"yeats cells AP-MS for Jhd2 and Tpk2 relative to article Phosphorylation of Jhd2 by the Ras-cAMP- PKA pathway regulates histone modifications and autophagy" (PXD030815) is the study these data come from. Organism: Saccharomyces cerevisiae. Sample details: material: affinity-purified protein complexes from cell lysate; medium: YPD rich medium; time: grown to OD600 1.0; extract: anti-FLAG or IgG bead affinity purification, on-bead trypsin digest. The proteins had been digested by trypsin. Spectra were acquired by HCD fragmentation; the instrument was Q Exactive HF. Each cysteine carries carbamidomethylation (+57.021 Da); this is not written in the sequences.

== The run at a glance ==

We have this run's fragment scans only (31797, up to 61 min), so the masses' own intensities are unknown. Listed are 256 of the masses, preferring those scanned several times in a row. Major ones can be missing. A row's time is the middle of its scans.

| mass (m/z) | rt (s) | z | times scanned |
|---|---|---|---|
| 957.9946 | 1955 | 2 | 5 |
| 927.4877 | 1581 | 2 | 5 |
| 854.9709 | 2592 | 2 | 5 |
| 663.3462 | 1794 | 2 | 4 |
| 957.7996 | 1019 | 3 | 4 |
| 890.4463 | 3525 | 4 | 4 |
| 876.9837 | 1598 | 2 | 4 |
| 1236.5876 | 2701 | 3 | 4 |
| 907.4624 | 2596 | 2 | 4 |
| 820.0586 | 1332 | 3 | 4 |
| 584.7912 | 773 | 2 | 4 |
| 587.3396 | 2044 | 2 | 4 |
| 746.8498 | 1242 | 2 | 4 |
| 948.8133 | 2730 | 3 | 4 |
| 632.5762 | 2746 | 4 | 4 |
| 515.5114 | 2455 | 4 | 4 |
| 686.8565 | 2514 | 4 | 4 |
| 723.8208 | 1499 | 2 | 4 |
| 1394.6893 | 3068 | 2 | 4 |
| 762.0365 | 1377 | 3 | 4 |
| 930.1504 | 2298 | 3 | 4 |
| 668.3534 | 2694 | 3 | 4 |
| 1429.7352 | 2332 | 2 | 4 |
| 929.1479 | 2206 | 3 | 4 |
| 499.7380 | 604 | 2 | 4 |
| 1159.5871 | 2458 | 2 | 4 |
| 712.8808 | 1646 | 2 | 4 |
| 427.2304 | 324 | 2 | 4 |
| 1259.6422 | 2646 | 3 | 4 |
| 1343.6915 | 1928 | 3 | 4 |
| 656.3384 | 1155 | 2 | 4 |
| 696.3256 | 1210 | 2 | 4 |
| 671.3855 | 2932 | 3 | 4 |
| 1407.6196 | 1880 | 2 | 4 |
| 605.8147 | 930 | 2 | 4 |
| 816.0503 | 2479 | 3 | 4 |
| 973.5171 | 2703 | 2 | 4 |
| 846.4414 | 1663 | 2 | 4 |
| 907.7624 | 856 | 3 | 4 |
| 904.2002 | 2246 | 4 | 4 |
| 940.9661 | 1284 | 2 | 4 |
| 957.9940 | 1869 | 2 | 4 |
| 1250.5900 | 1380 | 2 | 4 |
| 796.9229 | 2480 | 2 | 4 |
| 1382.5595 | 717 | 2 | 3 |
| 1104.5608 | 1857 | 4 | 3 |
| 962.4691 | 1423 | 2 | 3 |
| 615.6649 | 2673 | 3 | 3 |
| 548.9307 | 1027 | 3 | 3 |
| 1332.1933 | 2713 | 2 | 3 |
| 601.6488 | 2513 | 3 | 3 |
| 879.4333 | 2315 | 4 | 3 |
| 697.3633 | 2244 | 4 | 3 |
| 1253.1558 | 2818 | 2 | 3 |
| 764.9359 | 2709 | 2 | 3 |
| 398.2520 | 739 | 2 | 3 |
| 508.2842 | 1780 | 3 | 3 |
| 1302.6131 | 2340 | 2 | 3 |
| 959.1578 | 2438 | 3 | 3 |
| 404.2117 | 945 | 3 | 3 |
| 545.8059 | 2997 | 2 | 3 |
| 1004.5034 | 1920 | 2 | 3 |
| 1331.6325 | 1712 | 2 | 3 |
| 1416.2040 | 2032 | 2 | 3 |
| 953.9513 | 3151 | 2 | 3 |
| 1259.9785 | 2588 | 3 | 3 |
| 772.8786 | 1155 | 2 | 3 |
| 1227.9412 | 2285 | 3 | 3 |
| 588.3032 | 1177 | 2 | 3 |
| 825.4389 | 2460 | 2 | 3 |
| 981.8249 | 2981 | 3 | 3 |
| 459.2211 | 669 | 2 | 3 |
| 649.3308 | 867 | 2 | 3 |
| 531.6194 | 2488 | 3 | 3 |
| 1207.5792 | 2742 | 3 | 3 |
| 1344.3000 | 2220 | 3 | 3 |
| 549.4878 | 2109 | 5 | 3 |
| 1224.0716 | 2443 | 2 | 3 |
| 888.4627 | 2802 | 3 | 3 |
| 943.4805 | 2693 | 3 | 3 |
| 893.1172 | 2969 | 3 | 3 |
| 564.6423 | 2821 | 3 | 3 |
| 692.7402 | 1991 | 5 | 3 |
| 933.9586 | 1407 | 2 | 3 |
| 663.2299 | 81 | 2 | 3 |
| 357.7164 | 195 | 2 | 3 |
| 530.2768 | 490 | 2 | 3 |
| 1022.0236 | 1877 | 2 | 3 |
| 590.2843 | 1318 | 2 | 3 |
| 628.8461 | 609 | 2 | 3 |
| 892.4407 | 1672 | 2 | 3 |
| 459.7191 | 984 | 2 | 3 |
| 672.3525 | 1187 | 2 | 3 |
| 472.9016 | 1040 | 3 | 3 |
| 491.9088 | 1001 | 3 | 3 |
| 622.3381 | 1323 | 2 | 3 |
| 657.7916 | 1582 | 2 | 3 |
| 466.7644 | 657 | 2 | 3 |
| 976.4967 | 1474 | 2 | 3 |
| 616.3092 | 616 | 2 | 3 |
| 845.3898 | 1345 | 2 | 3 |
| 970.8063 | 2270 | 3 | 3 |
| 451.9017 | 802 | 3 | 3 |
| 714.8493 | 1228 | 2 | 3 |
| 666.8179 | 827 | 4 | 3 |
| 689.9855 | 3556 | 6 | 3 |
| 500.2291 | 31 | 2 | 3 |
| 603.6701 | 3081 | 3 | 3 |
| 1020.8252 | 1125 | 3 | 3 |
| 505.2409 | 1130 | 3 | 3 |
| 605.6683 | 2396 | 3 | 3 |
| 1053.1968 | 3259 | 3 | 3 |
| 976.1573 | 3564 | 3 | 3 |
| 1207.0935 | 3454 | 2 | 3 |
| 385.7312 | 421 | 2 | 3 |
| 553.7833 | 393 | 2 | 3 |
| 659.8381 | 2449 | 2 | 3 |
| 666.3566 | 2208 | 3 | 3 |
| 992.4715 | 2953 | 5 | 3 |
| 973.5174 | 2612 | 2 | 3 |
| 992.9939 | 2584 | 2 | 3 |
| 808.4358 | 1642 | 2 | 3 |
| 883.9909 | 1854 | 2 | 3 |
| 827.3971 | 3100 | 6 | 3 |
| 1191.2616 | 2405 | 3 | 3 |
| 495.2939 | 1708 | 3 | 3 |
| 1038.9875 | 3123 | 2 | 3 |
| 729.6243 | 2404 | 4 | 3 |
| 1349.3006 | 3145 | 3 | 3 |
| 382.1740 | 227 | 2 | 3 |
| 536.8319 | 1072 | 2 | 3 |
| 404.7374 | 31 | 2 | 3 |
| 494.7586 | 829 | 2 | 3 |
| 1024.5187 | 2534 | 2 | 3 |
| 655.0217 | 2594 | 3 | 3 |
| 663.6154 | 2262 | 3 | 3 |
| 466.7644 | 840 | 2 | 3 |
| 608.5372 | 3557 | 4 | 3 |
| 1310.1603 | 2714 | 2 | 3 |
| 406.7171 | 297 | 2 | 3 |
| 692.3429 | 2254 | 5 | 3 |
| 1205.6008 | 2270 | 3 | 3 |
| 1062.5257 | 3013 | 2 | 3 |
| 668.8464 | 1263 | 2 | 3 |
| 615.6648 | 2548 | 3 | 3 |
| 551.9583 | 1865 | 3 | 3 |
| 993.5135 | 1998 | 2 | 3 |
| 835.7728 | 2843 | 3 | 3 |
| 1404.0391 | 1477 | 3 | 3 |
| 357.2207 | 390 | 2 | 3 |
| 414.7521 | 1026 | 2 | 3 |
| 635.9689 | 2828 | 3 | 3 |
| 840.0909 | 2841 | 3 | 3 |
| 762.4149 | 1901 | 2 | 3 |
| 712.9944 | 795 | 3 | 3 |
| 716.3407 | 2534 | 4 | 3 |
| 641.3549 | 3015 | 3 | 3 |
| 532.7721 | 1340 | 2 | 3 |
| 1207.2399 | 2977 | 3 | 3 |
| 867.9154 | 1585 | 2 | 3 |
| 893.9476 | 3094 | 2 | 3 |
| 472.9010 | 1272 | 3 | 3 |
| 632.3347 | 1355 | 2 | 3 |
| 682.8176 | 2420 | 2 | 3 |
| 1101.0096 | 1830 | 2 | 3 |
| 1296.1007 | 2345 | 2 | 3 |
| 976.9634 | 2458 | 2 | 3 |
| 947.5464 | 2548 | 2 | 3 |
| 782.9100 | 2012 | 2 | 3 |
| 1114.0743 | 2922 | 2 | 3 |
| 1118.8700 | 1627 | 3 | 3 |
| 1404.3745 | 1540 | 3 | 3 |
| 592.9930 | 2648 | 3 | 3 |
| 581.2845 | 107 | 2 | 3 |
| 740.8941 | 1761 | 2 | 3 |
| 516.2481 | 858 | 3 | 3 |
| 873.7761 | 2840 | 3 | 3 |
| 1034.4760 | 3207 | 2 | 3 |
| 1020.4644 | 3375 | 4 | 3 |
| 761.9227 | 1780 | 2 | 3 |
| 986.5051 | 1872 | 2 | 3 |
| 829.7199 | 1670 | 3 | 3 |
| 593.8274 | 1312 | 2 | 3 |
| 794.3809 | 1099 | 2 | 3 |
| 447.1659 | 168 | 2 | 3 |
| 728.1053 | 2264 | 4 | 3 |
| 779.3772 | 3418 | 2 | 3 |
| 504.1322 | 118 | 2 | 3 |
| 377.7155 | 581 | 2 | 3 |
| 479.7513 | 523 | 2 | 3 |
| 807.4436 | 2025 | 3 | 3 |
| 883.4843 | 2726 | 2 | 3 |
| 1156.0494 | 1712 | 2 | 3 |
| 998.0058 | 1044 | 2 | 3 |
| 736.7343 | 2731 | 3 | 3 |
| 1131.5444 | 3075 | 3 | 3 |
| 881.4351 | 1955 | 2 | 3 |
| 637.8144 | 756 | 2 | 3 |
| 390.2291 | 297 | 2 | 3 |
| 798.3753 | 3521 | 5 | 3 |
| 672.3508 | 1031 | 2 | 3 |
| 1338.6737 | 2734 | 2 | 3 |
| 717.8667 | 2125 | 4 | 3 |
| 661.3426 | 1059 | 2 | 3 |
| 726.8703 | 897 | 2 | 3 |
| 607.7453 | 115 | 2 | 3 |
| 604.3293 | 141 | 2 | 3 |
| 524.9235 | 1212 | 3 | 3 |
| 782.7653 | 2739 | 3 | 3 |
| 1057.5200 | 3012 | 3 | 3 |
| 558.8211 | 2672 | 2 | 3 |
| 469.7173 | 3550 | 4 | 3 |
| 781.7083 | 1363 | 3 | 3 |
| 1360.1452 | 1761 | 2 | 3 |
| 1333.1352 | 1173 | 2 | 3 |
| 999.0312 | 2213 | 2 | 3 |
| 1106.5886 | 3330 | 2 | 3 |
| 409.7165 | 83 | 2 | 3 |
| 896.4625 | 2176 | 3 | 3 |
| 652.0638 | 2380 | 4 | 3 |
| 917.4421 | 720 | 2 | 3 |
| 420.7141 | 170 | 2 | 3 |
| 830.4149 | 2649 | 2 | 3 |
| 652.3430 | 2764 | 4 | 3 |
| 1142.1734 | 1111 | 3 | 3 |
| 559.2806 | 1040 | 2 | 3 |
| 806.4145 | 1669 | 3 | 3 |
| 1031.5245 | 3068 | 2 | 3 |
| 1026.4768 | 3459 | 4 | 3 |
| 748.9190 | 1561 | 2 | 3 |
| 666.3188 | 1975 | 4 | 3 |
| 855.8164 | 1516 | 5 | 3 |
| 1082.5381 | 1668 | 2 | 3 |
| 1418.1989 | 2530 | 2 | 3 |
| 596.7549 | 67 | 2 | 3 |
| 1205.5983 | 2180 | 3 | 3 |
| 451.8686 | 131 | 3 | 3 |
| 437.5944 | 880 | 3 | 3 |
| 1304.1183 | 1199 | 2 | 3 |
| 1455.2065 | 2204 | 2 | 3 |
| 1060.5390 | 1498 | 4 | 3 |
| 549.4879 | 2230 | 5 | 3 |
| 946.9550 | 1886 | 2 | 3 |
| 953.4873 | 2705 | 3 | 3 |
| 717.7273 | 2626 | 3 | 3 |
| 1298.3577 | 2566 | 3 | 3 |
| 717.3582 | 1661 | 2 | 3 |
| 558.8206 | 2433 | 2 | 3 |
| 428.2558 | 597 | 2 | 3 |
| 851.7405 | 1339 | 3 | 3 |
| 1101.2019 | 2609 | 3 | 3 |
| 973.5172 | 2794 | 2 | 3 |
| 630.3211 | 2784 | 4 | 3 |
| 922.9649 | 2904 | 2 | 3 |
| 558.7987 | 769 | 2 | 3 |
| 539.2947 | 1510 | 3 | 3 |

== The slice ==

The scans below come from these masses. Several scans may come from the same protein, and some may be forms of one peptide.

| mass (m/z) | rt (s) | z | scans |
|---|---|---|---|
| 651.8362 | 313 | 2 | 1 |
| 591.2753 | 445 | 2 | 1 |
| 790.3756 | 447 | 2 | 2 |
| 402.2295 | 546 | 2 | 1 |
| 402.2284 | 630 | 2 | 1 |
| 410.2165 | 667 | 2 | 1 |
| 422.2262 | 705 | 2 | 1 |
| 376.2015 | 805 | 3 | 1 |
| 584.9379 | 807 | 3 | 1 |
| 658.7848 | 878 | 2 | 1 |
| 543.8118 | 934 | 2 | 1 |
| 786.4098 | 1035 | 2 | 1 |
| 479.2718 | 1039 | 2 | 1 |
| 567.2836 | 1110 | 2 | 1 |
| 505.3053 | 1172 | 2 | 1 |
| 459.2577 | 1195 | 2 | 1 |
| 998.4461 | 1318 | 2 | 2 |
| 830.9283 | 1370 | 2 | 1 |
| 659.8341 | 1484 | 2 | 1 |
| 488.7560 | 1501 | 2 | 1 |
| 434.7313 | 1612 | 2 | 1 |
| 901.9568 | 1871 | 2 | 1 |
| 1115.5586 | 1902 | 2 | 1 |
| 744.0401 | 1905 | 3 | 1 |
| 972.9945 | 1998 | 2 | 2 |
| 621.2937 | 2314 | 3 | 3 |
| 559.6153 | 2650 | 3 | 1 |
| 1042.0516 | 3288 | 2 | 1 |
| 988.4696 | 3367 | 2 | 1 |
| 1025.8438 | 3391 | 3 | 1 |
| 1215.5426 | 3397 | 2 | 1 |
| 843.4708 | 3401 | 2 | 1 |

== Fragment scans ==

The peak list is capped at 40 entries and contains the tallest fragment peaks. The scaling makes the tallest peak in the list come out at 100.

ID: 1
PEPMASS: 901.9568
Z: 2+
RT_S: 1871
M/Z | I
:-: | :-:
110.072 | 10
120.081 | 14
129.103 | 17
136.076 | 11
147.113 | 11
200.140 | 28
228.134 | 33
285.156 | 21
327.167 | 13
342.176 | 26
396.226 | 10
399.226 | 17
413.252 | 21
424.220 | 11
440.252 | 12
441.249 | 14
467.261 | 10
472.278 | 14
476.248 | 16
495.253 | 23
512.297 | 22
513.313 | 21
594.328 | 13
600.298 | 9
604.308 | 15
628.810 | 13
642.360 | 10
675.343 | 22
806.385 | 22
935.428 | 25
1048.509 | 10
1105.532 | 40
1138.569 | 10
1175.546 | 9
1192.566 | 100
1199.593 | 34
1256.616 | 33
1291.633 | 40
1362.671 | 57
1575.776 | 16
Candidate: NLGGVAVSGLEMAQNSQK, probability 99%
Protein: NADP-specific glutamate dehydrogenase 2 (GDH3, P39708)
Matched peaks: y11 (1192.566), y13 (1362.671), y12 (1291.633), y10 (1105.532), b2 (228.134), a2 (200.140), b4 (342.176), y8 (935.428), b6-NH3 (495.253), y7 (806.385), y6 (675.343), b3 (285.156), a5 (413.252), y1-H2O (129.103), y4 (476.248), y16 (1575.776), y5 (604.308), b5 (441.249), b7-NH3 (594.328), y1 (147.113), b5-NH3 (424.220), y9 (1048.509), y11-NH3 (1175.546)

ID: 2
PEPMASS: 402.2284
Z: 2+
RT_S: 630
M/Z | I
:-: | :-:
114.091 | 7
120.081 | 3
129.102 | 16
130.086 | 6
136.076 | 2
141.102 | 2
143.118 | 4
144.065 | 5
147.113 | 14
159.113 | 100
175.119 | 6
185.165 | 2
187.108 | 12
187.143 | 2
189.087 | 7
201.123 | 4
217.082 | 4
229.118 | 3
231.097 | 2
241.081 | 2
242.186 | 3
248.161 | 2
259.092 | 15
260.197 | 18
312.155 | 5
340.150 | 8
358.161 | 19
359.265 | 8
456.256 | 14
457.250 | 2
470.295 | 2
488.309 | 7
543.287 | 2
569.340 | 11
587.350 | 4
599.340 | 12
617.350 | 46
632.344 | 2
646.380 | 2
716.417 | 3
Candidate: SVEEVLK, probability 75%; SVEEVIK, probability 25%
Protein: Threonine--tRNA ligase, cytoplasmic (THS1, P04801) (or a close relative)
Matched peaks (first sequence): a2 (159.113), y5 (617.350), int(VEE) (358.161), y2 (260.197), y1-H2O (129.102), int(EE) (259.092), y1 (147.113), b2 (187.108), y5-H2O (599.340), y3 (359.265), int(VEE-H2O) (340.150), y4 (488.309), y1-NH3 (130.086), int(VE-CO) (201.123), y6 (716.417), int(VE) (229.118), y2-H2O (242.186), int(EE-H2O) (241.081), int(EE-CO) (231.097), y4-H2O (470.295)

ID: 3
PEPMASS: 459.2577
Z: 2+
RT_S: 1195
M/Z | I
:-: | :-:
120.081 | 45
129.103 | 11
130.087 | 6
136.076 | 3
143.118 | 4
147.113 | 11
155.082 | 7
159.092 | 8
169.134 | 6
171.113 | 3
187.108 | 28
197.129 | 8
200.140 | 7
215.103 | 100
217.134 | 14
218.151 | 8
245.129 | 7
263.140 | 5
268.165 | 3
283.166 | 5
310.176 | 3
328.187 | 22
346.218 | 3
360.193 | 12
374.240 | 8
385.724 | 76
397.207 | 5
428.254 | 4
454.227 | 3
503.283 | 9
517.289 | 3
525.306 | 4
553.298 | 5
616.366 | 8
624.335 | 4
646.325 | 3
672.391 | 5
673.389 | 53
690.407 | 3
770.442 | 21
Candidate: FPGLEGVAK, probability 99%
Protein: Threonine--tRNA ligase, cytoplasmic (THS1, P04801)
Matched peaks: y8^2+ (385.724), y7 (673.389), F immonium (120.081), y8 (770.442), a2 (217.134), y1 (147.113), y1-H2O (129.103), y5 (503.283), y4 (374.240), y6 (616.366), y2 (218.151), b2 (245.129), int(PG) (155.082), y2-H2O (200.140), y1-NH3 (130.087), int(PGLE) (397.207), int(PGLEGV) (553.298), int(GL-CO) (143.118), int(PGL) (268.165), int(GL) (171.113), int(PGLEG) (454.227)

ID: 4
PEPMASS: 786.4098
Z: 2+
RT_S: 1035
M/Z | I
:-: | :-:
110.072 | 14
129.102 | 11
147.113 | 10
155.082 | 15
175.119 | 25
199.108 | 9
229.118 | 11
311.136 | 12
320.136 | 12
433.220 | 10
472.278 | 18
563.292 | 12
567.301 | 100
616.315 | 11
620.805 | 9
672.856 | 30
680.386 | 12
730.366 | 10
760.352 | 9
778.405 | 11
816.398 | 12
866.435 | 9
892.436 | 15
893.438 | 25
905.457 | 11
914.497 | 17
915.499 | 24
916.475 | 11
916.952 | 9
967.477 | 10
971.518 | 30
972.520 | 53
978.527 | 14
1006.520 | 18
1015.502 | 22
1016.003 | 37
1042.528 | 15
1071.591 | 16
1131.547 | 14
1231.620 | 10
Candidate: IDLCVGPHIPHTGR, probability 90%
Protein: Threonine--tRNA ligase, cytoplasmic (THS1, P04801)
Matched peaks: y5 (567.301), y9 (971.518), y1 (175.119), y8 (914.497), b8 (892.436), H immonium (110.072), y6 (680.386), b2 (229.118)

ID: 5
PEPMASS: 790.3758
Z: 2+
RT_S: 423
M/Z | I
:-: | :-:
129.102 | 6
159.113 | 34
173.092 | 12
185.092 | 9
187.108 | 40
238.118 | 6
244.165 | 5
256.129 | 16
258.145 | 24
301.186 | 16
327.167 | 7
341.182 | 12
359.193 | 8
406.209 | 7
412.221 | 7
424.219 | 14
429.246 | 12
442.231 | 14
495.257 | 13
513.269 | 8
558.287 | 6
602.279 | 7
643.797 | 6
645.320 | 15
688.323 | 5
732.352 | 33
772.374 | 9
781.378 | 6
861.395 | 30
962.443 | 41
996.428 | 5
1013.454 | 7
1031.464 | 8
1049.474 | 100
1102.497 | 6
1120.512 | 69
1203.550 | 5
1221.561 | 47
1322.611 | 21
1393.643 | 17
Candidate: SVATTASTESSEQGPK, probability 99%
Protein: Uncharacterized protein YMR196W (YMR196W, Q04336)
Matched peaks: y10 (1049.474), y11 (1120.512), y12 (1221.561), y9 (962.443), b2 (187.108), a2 (159.113), y7 (732.352), y8 (861.395), b3 (258.145), y13 (1322.611), y14 (1393.643), y3 (301.186), y6 (645.320), b5-H2O (442.231), b4-H2O (341.182), y4 (429.246), int(AT) (173.092), b4 (359.193), y10-H2O (1031.464), b6-H2O (513.269), y12-H2O^2+ (602.279), y4-NH3 (412.221), y1-H2O (129.102), y5 (558.287), y11-H2O (1102.497), y12-H2O (1203.550), y2 (244.165), y14-H2O^2+ (688.323)

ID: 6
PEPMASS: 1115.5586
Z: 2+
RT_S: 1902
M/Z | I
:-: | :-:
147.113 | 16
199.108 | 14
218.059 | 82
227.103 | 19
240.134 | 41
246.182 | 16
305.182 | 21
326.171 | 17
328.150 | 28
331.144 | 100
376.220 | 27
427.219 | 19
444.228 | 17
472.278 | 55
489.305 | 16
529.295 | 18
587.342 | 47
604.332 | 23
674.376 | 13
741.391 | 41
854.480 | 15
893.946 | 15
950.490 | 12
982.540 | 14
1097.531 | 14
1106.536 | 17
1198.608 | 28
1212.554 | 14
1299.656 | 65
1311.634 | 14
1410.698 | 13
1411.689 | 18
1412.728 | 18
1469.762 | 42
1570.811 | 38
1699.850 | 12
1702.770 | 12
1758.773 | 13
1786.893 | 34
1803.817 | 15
Candidate: GCIISETGITSEQIHDIASAK, probability 99%
Protein: NADP-specific glutamate dehydrogenase 2 (GDH3, P39708)
Matched peaks: b3 (331.144), b2 (218.059), y12 (1299.656), y5-NH3 (472.278), y14 (1469.762), y7 (741.391), y15 (1570.811), y17 (1786.893), y11 (1198.608), y4 (376.220), y6 (604.332), y3 (305.182), b4 (444.228), y5 (489.305), y1 (147.113), y8 (854.480), y17^2+ (893.946), y9 (982.540), y16 (1699.850), y18^2+ (950.490)

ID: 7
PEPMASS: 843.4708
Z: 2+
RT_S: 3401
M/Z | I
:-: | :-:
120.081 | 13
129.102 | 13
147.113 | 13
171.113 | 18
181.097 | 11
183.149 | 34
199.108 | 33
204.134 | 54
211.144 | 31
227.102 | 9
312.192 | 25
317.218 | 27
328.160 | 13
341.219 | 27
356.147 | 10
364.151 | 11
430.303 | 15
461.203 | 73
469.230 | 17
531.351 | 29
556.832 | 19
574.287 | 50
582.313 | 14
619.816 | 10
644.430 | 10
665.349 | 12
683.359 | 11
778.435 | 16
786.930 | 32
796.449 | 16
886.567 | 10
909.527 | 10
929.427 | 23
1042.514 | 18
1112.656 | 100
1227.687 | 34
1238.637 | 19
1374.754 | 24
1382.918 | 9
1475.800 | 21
Candidate: LPTFDPEELITLIGK, probability 99%
Protein: Branched-chain-amino-acid aminotransferase, cytosolic (BAT2, P47176)
Matched peaks: y10 (1112.656), int(PTFD) (461.203), y2 (204.134), b5 (574.287), a2 (183.149), y11 (1227.687), int(PT) (199.108), y14^2+ (786.930), b2 (211.144), y5 (531.351), y3 (317.218), b3 (312.192), y12 (1374.754), b8 (929.427), y13 (1475.800), b11-H2O (1238.637), y10^2+ (556.832), int(IG) (171.113), b9 (1042.514), int(PEEL) (469.230), y4 (430.303), int(PEELI) (582.313), y1-H2O (129.102), y1 (147.113), F immonium (120.081), int(PEELIT) (683.359), int(TFD) (364.151), int(PT-H2O) (181.097), y6 (644.430), y8 (886.567), int(PEE) (356.147), int(PE) (227.102)

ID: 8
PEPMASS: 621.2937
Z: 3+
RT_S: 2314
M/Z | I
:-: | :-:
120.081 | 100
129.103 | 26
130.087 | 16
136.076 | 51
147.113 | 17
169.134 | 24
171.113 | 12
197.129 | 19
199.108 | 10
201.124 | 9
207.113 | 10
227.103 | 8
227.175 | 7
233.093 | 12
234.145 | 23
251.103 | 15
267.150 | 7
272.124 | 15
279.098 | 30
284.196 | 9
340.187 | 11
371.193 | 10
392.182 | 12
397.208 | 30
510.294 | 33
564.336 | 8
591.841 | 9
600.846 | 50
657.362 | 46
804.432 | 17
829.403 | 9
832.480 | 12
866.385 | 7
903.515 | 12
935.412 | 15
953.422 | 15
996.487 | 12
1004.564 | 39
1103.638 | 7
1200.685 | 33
Candidate: SGISKMSDESFAELMTK as its M+1 isotope, probability 60%
Protein: DNA-directed RNA polymerase III subunit RPC9 (RPC17, P47076), if the peptide is right
Matched peaks: F immonium (120.081), y1-H2O (129.103), y1 (147.113), y1-NH3 (130.087), b9 (935.412)

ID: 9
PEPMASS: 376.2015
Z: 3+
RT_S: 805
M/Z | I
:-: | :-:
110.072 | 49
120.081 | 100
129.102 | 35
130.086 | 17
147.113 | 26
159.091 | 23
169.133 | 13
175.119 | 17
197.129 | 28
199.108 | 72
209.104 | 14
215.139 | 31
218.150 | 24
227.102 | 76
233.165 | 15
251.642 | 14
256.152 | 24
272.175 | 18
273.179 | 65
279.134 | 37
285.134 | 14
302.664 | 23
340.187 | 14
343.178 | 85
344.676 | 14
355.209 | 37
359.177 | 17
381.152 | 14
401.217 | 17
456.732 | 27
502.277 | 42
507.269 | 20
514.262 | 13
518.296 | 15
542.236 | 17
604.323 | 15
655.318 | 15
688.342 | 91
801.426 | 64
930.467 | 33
Candidate: VPELGEFHAK, probability 99%
Protein: Trehalose-phosphatase (TPS2, P31688)
Matched peaks: F immonium (120.081), y6 (688.342), y9^3+ (343.178), int(PE) (227.102), int(PE-CO) (199.108), y7 (801.426), H immonium (110.072), y4 (502.277), y3 (355.209), y1-H2O (129.102), y8 (930.467), b2 (197.129), y8-H2O^2+ (456.732), y1 (147.113), y2 (218.150), y1-NH3 (130.086), y7^2+ (401.217), int(PEL) (340.187), int(HA) (209.104), y4^2+ (251.642), y6^2+ (344.676), int(FH) (285.134), a2 (169.133), y9^2+ (514.262)

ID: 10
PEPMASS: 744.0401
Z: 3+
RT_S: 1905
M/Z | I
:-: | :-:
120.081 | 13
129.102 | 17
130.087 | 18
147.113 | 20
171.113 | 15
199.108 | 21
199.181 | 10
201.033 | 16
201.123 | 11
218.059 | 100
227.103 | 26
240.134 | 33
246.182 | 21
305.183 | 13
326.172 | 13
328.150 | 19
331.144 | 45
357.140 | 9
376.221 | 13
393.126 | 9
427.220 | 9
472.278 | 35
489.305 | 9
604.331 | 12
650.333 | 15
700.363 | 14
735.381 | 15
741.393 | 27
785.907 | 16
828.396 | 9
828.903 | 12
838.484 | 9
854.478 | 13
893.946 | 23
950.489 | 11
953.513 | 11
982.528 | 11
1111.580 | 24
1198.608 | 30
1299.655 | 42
Same neutral mass as scan 6, in a different charge state and at about the same time. Recurring here: that scan's y6, y7, y8, y9, y11, y12, y17^2+ and y18^2+.
Candidate: GCIISETGITSEQIHDIASAK, probability 99%
Protein: NADP-specific glutamate dehydrogenase 2 (GDH3, P39708)
Matched peaks: b2 (218.059), b3 (331.144), y12 (1299.655), y5-NH3 (472.278), y11 (1198.608), y7 (741.393), y10 (1111.580), y17^2+ (893.946), y1 (147.113), y1-NH3 (130.087), y1-H2O (129.102), y15^2+ (785.907), y14^2+ (735.381), y12^2+ (650.333), int(GI) (171.113), y8 (854.478), y3 (305.183), y4 (376.221), y6 (604.331), y18^2+ (950.489), y9 (982.528), y2-NH3 (201.123), y5 (489.305)

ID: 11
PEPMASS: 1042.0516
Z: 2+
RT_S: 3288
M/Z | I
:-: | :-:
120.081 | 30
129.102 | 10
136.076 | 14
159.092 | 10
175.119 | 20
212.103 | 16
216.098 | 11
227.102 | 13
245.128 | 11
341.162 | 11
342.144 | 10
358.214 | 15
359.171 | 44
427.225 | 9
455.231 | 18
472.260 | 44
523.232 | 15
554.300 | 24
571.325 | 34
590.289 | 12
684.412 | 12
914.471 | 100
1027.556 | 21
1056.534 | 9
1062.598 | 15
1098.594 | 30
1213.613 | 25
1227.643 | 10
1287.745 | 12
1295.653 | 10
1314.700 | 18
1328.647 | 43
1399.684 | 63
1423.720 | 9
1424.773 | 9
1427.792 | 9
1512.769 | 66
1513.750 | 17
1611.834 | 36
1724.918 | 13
Candidate: NPFLVLADDALPNITQADR, probability 90%
Protein: Carnitine O-acetyltransferase YAT2 (YAT2, P40017)
Matched peaks: y8 (914.471), y14 (1512.769), y13 (1399.684), b4 (472.260), b3 (359.171), y12 (1328.647), y15 (1611.834), b5 (571.325), y10 (1098.594), F immonium (120.081), y11 (1213.613), b5-NH3 (554.300), y9 (1027.556), y1 (175.119), b4-NH3 (455.231), b2 (212.103), int(PFL) (358.214), y16 (1724.918), y5 (590.289), b6 (684.412), int(PF) (245.128), b3-H2O (341.162), b3-NH3 (342.144), b10 (1056.534)

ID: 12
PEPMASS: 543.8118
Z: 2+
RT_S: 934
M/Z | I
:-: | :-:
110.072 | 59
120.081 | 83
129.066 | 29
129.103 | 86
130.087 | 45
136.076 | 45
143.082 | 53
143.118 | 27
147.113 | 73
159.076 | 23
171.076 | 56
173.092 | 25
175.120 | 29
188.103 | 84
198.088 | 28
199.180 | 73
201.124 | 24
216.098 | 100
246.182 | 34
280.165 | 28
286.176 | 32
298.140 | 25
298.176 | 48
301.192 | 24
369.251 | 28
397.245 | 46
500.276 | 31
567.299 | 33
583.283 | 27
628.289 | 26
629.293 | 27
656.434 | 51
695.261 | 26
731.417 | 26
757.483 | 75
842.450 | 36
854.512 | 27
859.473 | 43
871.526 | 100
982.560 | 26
Candidate: NTNTLPSLVK, probability 99%
Protein: NADP-specific glutamate dehydrogenase 2 (GDH3, P39708)
Matched peaks: b2 (216.098), y8 (871.526), y1-H2O (129.103), a2 (188.103), y7 (757.483), y1 (147.113), y6 (656.434), int(LPS) (298.176), int(PSLV) (397.245), y1-NH3 (130.087), y2 (246.182), int(LPS-H2O) (280.165), b2-H2O (198.088)

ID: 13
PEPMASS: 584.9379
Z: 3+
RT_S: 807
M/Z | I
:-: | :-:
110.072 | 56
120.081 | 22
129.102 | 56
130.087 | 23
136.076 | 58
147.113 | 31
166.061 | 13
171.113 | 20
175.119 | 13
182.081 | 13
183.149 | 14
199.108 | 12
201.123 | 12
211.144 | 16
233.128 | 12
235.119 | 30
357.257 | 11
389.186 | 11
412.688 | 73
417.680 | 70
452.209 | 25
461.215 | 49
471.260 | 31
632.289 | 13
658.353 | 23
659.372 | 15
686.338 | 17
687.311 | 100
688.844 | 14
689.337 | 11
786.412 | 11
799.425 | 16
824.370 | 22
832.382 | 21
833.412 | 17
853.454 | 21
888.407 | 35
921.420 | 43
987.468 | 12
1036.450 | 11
Candidate: TPYQGAVDPHGEYYR, probability 99%
Protein: Protein GLC8 (GLC8, P41818)
Matched peaks: y5 (687.311), y6^2+ (412.688), Y immonium (136.076), H immonium (110.072), y7^2+ (461.215), y7 (921.420), int(PH) (235.119), y7-H2O^2+ (452.209), y6 (824.370), b8 (832.382), a2 (171.113), y1 (175.119), y11^2+ (632.289), b2 (199.108), int(PYQ) (389.186), y8 (1036.450)

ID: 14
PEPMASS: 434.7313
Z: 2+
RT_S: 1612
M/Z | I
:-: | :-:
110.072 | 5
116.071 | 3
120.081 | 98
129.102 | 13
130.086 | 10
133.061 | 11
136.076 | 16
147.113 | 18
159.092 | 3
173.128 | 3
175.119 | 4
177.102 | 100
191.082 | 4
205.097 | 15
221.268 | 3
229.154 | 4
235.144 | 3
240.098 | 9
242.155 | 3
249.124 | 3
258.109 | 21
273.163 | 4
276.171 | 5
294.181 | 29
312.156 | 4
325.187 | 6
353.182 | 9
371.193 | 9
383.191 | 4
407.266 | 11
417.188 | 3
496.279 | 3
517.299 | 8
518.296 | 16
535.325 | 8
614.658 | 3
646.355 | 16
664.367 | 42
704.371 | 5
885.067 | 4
Candidate: GFEQIFK, probability 99%
Protein: NADP-specific glutamate dehydrogenase 2 (GDH3, P39708) (or a close relative)
Matched peaks: a2 (177.102), F immonium (120.081), y5 (664.367), y2 (294.181), int(EQ) (258.109), y1 (147.113), y4-NH3 (518.296), y5-H2O (646.355), b2 (205.097), y1-H2O (129.102), y3 (407.266), y1-NH3 (130.086), int(EQ-H2O) (240.098), int(EQI-H2O) (353.182), int(EQI) (371.193), y4 (535.325), y2-H2O (276.171)

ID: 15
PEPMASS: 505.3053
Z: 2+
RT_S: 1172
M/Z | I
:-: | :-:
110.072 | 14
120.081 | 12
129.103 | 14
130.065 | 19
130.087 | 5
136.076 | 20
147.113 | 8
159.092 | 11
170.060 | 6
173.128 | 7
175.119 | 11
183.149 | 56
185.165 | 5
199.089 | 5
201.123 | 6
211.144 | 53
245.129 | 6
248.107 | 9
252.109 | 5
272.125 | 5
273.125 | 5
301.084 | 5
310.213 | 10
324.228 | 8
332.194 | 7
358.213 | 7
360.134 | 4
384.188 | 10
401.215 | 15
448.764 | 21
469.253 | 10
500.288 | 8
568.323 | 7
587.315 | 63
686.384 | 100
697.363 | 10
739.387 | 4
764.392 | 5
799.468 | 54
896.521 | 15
Candidate: LPIVSVPER, probability 99%
Protein: NADP-specific glutamate dehydrogenase 2 (GDH3, P39708) (or a close relative)
Matched peaks: y6 (686.384), y5 (587.315), a2 (183.149), y7 (799.468), b2 (211.144), y8^2+ (448.764), y8 (896.521), y3 (401.215), y1 (175.119), y3-NH3 (384.188), int(PIV) (310.213), y4 (500.288), b3 (324.228)

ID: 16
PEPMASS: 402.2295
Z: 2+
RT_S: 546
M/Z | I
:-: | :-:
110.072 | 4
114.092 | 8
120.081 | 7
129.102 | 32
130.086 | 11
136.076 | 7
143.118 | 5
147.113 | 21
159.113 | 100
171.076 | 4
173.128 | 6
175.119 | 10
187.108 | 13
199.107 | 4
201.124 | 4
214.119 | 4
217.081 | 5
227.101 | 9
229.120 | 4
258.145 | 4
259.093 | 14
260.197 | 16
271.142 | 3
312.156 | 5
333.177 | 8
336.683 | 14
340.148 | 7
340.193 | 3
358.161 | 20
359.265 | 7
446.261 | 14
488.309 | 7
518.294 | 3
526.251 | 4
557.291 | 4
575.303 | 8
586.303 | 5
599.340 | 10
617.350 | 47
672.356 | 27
Candidate: SVEEVLK, probability 75%; SVEEVIK, probability 25%
Protein: Threonine--tRNA ligase, cytoplasmic (THS1, P04801) (or a close relative)
Matched peaks (first sequence): a2 (159.113), y5 (617.350), y1-H2O (129.102), y1 (147.113), int(VEE) (358.161), y2 (260.197), int(EE) (259.093), b2 (187.108), y1-NH3 (130.086), y5-H2O (599.340), int(VEE-H2O) (340.148), y4 (488.309), y3 (359.265), int(VE-CO) (201.124), int(VE) (229.120), b5-H2O (526.251)

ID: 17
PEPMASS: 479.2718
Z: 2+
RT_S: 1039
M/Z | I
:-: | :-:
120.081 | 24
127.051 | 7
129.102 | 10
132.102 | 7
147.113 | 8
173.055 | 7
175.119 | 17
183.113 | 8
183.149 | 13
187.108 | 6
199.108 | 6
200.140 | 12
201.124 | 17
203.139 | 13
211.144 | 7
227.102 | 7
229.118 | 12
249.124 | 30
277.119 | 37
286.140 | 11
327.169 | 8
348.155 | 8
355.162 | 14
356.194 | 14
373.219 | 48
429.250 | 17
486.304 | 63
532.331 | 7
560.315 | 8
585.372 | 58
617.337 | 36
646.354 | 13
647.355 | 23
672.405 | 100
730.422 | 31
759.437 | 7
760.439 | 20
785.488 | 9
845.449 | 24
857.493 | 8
Candidate: GDLSVLPTR, probability 99%
Protein: Pyruvate carboxylase 1 (PYC1, P11154)
Matched peaks: y6 (672.405), y4 (486.304), y5 (585.372), y3 (373.219), y1 (175.119), int(LS) (201.124), b4-H2O (355.162), y3-NH3 (356.194), int(LP-CO) (183.149), int(DL) (229.118), b3 (286.140), y7 (785.488), int(LS-H2O) (183.113), b2 (173.055), int(LP) (211.144), int(SV) (187.108), int(PT) (199.108)

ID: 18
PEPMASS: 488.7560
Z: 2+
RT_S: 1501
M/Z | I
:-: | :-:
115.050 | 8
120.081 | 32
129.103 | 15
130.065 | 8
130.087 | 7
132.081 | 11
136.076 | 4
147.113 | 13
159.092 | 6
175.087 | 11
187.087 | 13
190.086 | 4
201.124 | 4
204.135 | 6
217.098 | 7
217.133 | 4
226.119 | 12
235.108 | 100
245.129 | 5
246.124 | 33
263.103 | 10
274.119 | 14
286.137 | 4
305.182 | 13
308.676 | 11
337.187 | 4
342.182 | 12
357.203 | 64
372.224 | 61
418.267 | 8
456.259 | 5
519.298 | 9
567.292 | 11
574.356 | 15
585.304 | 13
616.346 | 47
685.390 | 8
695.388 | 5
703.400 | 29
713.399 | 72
Candidate: SWEGVLTGK, probability 90%
Protein: NADP-specific glutamate dehydrogenase 2 (GDH3, P39708) (or a close relative)
Matched peaks: a2 (246.124), y7 (703.400), y6 (574.356), y1-H2O (129.103), b2 (274.119), y1 (147.113), y3 (305.182), y7-H2O (685.390), y4 (418.267), y1-NH3 (130.087), W immonium (159.092), y2 (204.135), y4-NH3^2+ (201.124)

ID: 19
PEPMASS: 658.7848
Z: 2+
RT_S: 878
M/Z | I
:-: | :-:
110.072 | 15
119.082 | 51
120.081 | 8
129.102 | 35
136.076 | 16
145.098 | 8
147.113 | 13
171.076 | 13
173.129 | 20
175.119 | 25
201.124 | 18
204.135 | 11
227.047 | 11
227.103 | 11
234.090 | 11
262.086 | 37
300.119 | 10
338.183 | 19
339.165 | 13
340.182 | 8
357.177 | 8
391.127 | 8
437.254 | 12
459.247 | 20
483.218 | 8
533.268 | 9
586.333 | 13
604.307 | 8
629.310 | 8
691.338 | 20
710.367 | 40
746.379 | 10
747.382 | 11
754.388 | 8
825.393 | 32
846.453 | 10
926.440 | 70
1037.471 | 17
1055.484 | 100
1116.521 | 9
Candidate: TCETDCLVYR, probability 99%
Protein: Actin-related protein 2/3 complex subunit 1 (ARC40, P38328)
Matched peaks: y8 (1055.484), y7 (926.440), y5 (710.367), b2 (262.086), y6 (825.393), y1 (175.119), y2 (338.183), y8-H2O (1037.471), Y immonium (136.076), y3 (437.254), a2 (234.090), b3 (391.127)

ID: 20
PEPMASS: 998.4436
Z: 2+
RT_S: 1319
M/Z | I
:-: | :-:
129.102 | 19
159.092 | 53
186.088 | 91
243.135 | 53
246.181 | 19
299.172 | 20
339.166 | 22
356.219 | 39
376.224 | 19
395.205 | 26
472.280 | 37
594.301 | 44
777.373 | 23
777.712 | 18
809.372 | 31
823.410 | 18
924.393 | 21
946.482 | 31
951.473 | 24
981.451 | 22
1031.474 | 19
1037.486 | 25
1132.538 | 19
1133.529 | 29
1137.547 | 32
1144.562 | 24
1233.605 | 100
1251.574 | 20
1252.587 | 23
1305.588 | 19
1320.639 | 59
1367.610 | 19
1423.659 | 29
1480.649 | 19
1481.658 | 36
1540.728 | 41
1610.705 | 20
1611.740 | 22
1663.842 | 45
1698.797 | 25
Candidate: VTWENDN[Deamidated]GEQEVAQGYR, probability 35%
Protein: NADP-specific glutamate dehydrogenase 2 (GDH3, P39708), if the peptide is right
Matched peaks: W immonium (159.092), y5 (594.301), y3 (395.205), y11 isotope (1252.587), y11 (1251.574), y13 (1480.649)

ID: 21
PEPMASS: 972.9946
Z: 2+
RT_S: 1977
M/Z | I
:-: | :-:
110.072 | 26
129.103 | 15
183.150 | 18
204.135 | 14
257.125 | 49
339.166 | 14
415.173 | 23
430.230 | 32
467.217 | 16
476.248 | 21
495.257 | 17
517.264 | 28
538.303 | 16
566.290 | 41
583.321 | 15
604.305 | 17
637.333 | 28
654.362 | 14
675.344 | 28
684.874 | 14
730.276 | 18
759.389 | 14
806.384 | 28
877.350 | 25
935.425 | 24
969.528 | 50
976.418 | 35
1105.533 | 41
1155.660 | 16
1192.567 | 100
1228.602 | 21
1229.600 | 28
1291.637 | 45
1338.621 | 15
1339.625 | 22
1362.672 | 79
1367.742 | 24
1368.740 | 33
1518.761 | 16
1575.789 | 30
Relative to scan 1, this peptide measures about 142.08 Da heavier. Recurring here: scan 1's y6, y7, y8, y10, y11, y12, y13 and y16. Moved by the same mass: scan 1's b5 to 583.321 (b7 here).
Candidate: AANLGGVAVSGLEMAQNSQK, probability 99%
Protein: NADP-specific glutamate dehydrogenase 2 (GDH3, P39708)
Matched peaks: y11 (1192.567), y13 (1362.672), b3 (257.125), y12 (1291.637), y10 (1105.533), b7-NH3 (566.290), y16 (1575.789), b8-NH3 (637.333), y6 (675.344), y7 (806.384), y8 (935.425), y4 (476.248), y5 (604.305), y15 (1518.761), y1-H2O (129.103), b7 (583.321), b8 (654.362)

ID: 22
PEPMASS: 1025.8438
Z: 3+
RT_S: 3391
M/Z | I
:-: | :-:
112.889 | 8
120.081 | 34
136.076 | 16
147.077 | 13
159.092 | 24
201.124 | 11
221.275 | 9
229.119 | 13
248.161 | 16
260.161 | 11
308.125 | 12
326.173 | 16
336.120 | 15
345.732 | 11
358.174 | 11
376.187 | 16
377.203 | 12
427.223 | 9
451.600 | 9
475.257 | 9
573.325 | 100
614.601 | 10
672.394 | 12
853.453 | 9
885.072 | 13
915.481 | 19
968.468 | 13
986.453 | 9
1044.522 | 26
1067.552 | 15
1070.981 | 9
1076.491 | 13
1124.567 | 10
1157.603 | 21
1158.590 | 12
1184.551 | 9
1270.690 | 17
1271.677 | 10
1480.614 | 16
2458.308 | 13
Candidate: EVFVSDGENVDSSDLLVLLEDQVPVETK, probability 90%
Protein: Pyruvate carboxylase 1 (PYC1, P11154)
Matched peaks: y5 (573.325), F immonium (120.081), y9 (1044.522), y10 (1157.603), y8 (915.481), y11 (1270.690), y2 (248.161), b14 (1480.614), int(PVE) (326.173), b3 (376.187), b10 (1076.491), b2 (229.119), y3 (377.203), y6 (672.394), a2 (201.124), b3-H2O (358.174), int(PVET) (427.223), b4 (475.257)

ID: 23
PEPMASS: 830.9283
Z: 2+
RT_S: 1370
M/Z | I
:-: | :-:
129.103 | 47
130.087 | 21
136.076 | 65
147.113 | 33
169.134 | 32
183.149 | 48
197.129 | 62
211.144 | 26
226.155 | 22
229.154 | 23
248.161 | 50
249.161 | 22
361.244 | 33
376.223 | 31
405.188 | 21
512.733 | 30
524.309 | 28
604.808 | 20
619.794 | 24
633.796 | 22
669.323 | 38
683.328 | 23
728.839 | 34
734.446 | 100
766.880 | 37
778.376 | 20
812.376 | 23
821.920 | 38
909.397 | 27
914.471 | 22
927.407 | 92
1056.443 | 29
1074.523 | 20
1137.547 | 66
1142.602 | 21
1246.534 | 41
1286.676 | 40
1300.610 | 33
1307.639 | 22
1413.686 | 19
Candidate: KPQDLDDDPLYLTK, probability 99%
Protein: Trehalose-phosphatase (TPS2, P31688)
Matched peaks: y6 (734.446), b8 (927.407), b10 (1137.547), Y immonium (136.076), y2 (248.161), int(PL-CO) (183.149), y1-H2O (129.103), precursor-H2O^2+ (821.920), y13^2+ (766.880), b11 (1300.610), y3 (361.244), y1 (147.113), b9^2+ (512.733), y4 (524.309), b8-H2O (909.397), int(PL) (211.144), b7 (812.376), y11 (1307.639), b2 (226.155), y1-NH3 (130.087), b12 (1413.686)

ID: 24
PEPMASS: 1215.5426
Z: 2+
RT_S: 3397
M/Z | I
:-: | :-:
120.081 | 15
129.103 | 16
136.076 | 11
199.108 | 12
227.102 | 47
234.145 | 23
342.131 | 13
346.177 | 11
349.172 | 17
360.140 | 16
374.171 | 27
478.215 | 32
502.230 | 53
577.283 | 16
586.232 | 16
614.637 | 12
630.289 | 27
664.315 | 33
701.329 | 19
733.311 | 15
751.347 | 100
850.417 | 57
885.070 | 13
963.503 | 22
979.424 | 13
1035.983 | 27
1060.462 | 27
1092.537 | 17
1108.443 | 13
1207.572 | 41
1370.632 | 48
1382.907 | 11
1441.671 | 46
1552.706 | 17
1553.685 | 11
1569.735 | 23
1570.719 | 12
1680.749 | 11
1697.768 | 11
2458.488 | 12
Candidate: [Acetyl]-TSEPEFQQAYDEIVSSVEDSK, probability 99%
Protein: NADP-specific glutamate dehydrogenase 2 (GDH3, P39708)
Matched peaks: y7 (751.347), y8 (850.417), int(PEFQ) (502.230), y12 (1370.632), int(EP) (227.102), y13 (1441.671), y11 (1207.572), y6 (664.315), y4 (478.215), int(PEFQQ) (630.289), int(PEF) (374.171), y18^2+ (1035.983), b9 (1060.462), y2 (234.145), y14 (1569.735), y9 (963.503), int(PEFQQA) (701.329), y10 (1092.537), y14-NH3 (1552.706), y3 (349.172), y5 (577.283), b5 (586.232), y1-H2O (129.103), b3 (360.140), F immonium (120.081), b6 (733.311), b3-H2O (342.131), int(EP-CO) (199.108), Y immonium (136.076), y15-NH3 (1680.749)

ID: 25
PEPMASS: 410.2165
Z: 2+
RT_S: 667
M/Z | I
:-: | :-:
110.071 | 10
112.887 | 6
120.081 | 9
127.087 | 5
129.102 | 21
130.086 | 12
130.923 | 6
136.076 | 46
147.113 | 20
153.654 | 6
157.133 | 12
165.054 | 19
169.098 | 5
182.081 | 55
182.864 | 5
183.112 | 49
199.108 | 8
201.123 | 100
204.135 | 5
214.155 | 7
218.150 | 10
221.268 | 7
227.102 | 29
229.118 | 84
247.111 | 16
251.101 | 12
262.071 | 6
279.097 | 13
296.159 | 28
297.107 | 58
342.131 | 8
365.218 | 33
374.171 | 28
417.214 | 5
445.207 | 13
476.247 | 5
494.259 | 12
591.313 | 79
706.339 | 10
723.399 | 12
Candidate: IDPEFAK, probability 99%
Protein: Uncharacterized protein YMR196W (YMR196W, Q04336)
Matched peaks: a2 (201.123), b2 (229.118), y5 (591.313), y3 (365.218), int(PE) (227.102), int(PEF) (374.171), y5^2+ (296.159), y1-H2O (129.102), y1 (147.113), int(PEFA) (445.207), y1-NH3 (130.086), y4 (494.259), y2 (218.150), y6 (706.339), F immonium (120.081), int(PE-CO) (199.108), int(DPE) (342.131), y4-H2O (476.247)

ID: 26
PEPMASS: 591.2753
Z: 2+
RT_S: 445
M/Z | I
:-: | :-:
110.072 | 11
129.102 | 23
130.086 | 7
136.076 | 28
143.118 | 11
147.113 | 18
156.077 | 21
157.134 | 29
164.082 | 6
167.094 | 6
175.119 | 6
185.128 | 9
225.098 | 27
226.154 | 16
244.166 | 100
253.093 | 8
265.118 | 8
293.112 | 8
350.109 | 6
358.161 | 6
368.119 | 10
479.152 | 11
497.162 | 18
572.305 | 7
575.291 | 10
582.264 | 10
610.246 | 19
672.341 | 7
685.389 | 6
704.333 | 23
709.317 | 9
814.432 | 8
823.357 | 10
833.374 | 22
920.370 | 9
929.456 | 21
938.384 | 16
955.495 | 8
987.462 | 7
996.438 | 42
Candidate: N[Deamidated]HDEIVNDPK, probability 99%
Protein: Protein disulfide-isomerase (PDI1, P17967)
Matched peaks: y2 (244.166), a2 (225.098), y1-H2O (129.102), y8 (929.456), b5 (610.246), b4 (497.162), y1 (147.113), y2-H2O (226.154), b8 (938.384), b4-H2O (479.152), H immonium (110.072), b3 (368.119), precursor-H2O^2+ (582.264), b7 (823.357), b8-H2O (920.370), b6 (709.317), y7 (814.432), b2 (253.093), y5 (572.305), y1-NH3 (130.086), int(DEI) (358.161), b3-H2O (350.109), y6 (685.389)

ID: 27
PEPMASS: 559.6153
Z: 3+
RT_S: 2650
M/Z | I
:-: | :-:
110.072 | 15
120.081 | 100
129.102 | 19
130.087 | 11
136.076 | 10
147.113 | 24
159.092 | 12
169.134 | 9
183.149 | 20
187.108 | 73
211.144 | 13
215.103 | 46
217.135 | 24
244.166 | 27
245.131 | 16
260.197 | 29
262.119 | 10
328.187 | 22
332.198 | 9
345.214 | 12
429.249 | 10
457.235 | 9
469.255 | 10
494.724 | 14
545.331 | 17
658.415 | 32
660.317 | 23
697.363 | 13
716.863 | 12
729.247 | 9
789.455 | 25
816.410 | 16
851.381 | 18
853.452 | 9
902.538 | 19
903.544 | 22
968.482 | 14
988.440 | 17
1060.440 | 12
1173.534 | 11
Candidate: FPLFAIHDMTEDLK, probability 90%
Protein: Protein disulfide-isomerase (PDI1, P17967)
Matched peaks: F immonium (120.081), y2 (260.197), a2 (217.135), y1 (147.113), y11^2+ (660.317), y1-H2O (129.102), y7 (851.381), y8 (988.440), b2 (245.131), H immonium (110.072), y8^2+ (494.724), y12^2+ (716.863), y1-NH3 (130.087), int(FAIH) (469.255), int(PLFA) (429.249), int(LFA) (332.198)

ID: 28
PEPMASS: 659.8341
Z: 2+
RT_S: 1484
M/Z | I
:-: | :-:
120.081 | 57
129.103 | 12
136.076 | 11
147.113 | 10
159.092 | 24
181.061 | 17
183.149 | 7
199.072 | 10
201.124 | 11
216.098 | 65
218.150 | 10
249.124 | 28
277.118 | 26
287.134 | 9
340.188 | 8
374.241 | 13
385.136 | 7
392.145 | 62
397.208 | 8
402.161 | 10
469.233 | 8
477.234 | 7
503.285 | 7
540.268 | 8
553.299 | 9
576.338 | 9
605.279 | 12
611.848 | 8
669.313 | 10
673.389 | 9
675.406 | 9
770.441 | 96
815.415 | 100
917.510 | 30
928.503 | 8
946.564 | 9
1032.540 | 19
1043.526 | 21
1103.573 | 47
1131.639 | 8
Relative to scan 3, this peptide measures about 401.15 Da heavier. Recurring here: scan 3's y1, y2, y4, y5, y7 and y8.
Candidate: SQADFPGLEGVAK, probability 99%
Protein: Threonine--tRNA ligase, cytoplasmic (THS1, P04801)
Matched peaks: y8 (770.441), b2 (216.098), F immonium (120.081), y11 (1103.573), y9 (917.510), y10 (1032.540), y4 (374.241), y1-H2O (129.103), y2-NH3 (201.124), y1 (147.113), b4 (402.161), y2 (218.150), b2-NH3 (199.072), b3 (287.134), int(PGLEGV) (553.299), y7 (673.389), int(PGLE) (397.208), y5 (503.285), b4-NH3 (385.136)

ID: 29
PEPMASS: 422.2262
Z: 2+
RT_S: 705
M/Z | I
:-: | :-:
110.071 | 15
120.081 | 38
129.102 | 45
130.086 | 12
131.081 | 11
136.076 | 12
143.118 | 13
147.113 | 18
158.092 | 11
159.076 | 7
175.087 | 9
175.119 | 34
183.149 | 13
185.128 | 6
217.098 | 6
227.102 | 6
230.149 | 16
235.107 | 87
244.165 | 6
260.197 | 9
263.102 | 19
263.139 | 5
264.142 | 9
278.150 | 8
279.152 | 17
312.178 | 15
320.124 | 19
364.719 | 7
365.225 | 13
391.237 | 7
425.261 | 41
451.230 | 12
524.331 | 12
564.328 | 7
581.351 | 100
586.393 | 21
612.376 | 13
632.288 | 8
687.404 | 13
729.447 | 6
Candidate: DFGVIHR, probability 99%
Protein: Threonine--tRNA ligase, cytoplasmic (THS1, P04801)
Matched peaks: y5 (581.351), a2 (235.107), y3 (425.261), F immonium (120.081), y1 (175.119), b2 (263.102), b3 (320.124), y2 (312.178), H immonium (110.071), y4 (524.331), y1-NH3 (158.092), y5-NH3 (564.328)

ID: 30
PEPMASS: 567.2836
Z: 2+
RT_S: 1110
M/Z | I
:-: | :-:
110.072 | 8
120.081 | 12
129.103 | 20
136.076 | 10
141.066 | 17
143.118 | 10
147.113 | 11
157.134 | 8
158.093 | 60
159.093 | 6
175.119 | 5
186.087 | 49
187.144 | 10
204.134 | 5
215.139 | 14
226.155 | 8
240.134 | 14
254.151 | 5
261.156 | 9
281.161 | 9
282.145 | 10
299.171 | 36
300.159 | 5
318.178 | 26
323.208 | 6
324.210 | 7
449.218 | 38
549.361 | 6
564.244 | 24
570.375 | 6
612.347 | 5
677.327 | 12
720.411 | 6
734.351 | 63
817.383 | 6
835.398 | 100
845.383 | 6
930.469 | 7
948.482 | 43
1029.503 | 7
Candidate: NALTGLDMGGGK, probability 99%
Protein: NADP-specific glutamate dehydrogenase 2 (GDH3, P39708)
Matched peaks: y9 (835.398), y8 (734.351), a2 (158.093), b2 (186.087), y10 (948.482), y5 (449.218), b3 (299.171), y4 (318.178), y6 (564.244), y1-H2O (129.103), int(LT) (215.139), y7 (677.327), y1 (147.113), b3-NH3 (282.145), int(LT-CO) (187.144), y3 (261.156), b3-H2O (281.161), y10-H2O (930.469), y9-H2O (817.383), y2 (204.134)

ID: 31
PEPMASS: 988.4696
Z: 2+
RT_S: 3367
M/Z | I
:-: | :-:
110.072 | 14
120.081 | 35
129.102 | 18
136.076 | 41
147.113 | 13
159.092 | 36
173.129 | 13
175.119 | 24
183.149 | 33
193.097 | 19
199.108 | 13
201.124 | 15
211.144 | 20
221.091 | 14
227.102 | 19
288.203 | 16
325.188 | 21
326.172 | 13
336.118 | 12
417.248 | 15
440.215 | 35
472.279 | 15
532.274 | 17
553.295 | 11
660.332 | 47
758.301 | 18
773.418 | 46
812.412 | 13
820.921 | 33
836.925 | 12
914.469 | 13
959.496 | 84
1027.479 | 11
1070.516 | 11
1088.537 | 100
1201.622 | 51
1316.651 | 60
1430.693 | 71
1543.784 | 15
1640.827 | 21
Candidate: GYDPLNDIEWLQDEIR, probability 99%
Protein: Uncharacterized GTP-binding protein YGR210C (YGR210C, P42942)
Matched peaks: y8 (1088.537), y7 (959.496), y11 (1430.693), y10 (1316.651), y9 (1201.622), y5 (660.332), y6 (773.418), Y immonium (136.076), W immonium (159.092), int(DPLN) (440.215), y13^2+ (820.921), int(PL-CO) (183.149), y1 (175.119), y13 (1640.827), int(PLN) (325.188), int(PL) (211.144), a2 (193.097), b7-NH3 (758.301), y4 (532.274), y2 (288.203), y12 (1543.784), y3 (417.248), b2 (221.091), int(DPL) (326.172), y13-NH3^2+ (812.412), b3 (336.118), int(PLNDI) (553.295)

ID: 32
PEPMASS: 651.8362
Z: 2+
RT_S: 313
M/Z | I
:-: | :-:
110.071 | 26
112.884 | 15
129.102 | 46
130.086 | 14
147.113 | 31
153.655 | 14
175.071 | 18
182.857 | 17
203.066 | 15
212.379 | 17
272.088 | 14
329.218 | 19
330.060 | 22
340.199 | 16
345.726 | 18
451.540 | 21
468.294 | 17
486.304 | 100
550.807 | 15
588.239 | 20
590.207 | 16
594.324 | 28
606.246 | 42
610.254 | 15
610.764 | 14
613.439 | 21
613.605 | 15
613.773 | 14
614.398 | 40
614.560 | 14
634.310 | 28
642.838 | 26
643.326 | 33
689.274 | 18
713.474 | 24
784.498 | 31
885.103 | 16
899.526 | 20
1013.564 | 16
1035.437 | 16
Candidate: DSSNDAVKPNKK, probability 99%
Protein: Threonine--tRNA ligase, cytoplasmic (THS1, P04801)
Matched peaks: y4 (486.304), y1-H2O (129.102), y5 (614.398), precursor-NH3^2+ (643.326), y7 (784.498), y1 (147.113), y11^2+ (594.324), precursor-H2O^2+ (642.838), y6 (713.474), y8 (899.526), a2 (175.071), b7 (689.274), y4-H2O (468.294), int(KPN) (340.199), y9 (1013.564), b6 (590.207), b2 (203.066), y10^2+ (550.807), y1-NH3 (130.086), b3-H2O (272.088)

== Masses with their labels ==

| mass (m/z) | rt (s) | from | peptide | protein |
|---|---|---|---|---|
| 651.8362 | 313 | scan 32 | DSSNDAVKPNKK | THS1 |
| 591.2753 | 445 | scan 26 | N[Deamidated]HDEIVNDPK | PDI1 |
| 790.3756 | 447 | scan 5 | SVATTASTESSEQGPK | YMR196W |
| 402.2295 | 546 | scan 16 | SVEEVLK (I or L uncertain) | THS1 (or a close relative) |
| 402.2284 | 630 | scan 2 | SVEEVLK (I or L uncertain) | THS1 (or a close relative) |
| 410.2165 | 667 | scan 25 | IDPEFAK | YMR196W |
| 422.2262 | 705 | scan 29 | DFGVIHR | THS1 |
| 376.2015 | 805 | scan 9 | VPELGEFHAK | TPS2 |
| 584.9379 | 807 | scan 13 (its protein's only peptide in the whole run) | TPYQGAVDPHGEYYR | GLC8 (rests on one peptide) |
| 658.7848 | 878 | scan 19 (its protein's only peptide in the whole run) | TCETDCLVYR | ARC40 (rests on one peptide) |
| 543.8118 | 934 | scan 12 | NTNTLPSLVK | GDH3 |
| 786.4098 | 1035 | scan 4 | IDLCVGPHIPHTGR | THS1 |
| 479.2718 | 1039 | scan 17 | GDLSVLPTR | PYC1 |
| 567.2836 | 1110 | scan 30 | NALTGLDMGGGK | GDH3 |
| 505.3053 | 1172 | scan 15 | LPIVSVPER | GDH3 (or a close relative) |
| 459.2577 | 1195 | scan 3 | FPGLEGVAK | THS1 |
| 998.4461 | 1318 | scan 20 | VTWENDN[Deamidated]GEQEVAQGYR (only a guess) | GDH3, if the peptide is right |
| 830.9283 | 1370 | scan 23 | KPQDLDDDPLYLTK | TPS2 |
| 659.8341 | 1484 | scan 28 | SQADFPGLEGVAK | THS1 |
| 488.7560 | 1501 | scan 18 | SWEGVLTGK | GDH3 (or a close relative) |
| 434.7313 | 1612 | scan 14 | GFEQIFK | GDH3 (or a close relative) |
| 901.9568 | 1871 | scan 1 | NLGGVAVSGLEMAQNSQK | GDH3 |
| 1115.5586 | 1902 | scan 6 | GCIISETGITSEQIHDIASAK | GDH3 |
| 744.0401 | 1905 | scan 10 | GCIISETGITSEQIHDIASAK | GDH3 |
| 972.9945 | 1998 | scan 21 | AANLGGVAVSGLEMAQNSQK | GDH3 |
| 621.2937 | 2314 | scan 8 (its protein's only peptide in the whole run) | SGISKMSDESFAELMTK as its M+1 isotope (uncertain) | RPC17, if the peptide is right (rests on one peptide) |
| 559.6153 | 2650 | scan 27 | FPLFAIHDMTEDLK | PDI1 |
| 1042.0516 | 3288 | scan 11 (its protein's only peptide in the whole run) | NPFLVLADDALPNITQADR | YAT2 (rests on one peptide) |
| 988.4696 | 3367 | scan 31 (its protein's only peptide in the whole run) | GYDPLNDIEWLQDEIR | YGR210C (rests on one peptide) |
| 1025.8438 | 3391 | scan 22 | EVFVSDGENVDSSDLLVLLEDQVPVETK | PYC1 |
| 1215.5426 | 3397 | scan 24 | [Acetyl]-TSEPEFQQAYDEIVSSVEDSK | GDH3 |
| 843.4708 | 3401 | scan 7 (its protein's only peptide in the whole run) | LPTFDPEELITLIGK | BAT2 (rests on one peptide) |

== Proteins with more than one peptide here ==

- Scans 1, 6, 10, 12, 14, 15, 18, 21, 24 and 30: 9 peptides of NADP-specific glutamate dehydrogenase 2 (GDH3, P39708). These scans cover residues 2-22, 34-42, 93-111, 172-180, 252-272, 373-392 and 427-436 of its 457 residues. 3 of the peptides could also come from a close relative. Scan 20 may belong here too.
- Scans 2, 3, 4, 16, 28, 29 and 32: 6 peptides of Threonine--tRNA ligase, cytoplasmic (THS1, P04801). These scans cover residues 19-30, 201-213, 265-278, 443-449 and 712-718 of its 734 residues. 1 of the peptides could also come from a close relative.
- Scans 5 and 25: 2 peptides of Uncharacterized protein YMR196W (YMR196W, Q04336). These scans cover residues 493-499 and 957-972 of its 1088 residues.
- Scans 9 and 23: 2 peptides of Trehalose-phosphatase (TPS2, P31688). These scans cover residues 87-100 and 699-708 of its 896 residues.
- Scans 17 and 22: 2 peptides of Pyruvate carboxylase 1 (PYC1, P11154). These scans cover residues 1018-1026 and 1150-1177 of its 1178 residues.
- Scans 26 and 27: 2 peptides of Protein disulfide-isomerase (PDI1, P17967). These scans cover residues 311-324 and 385-394 of its 522 residues.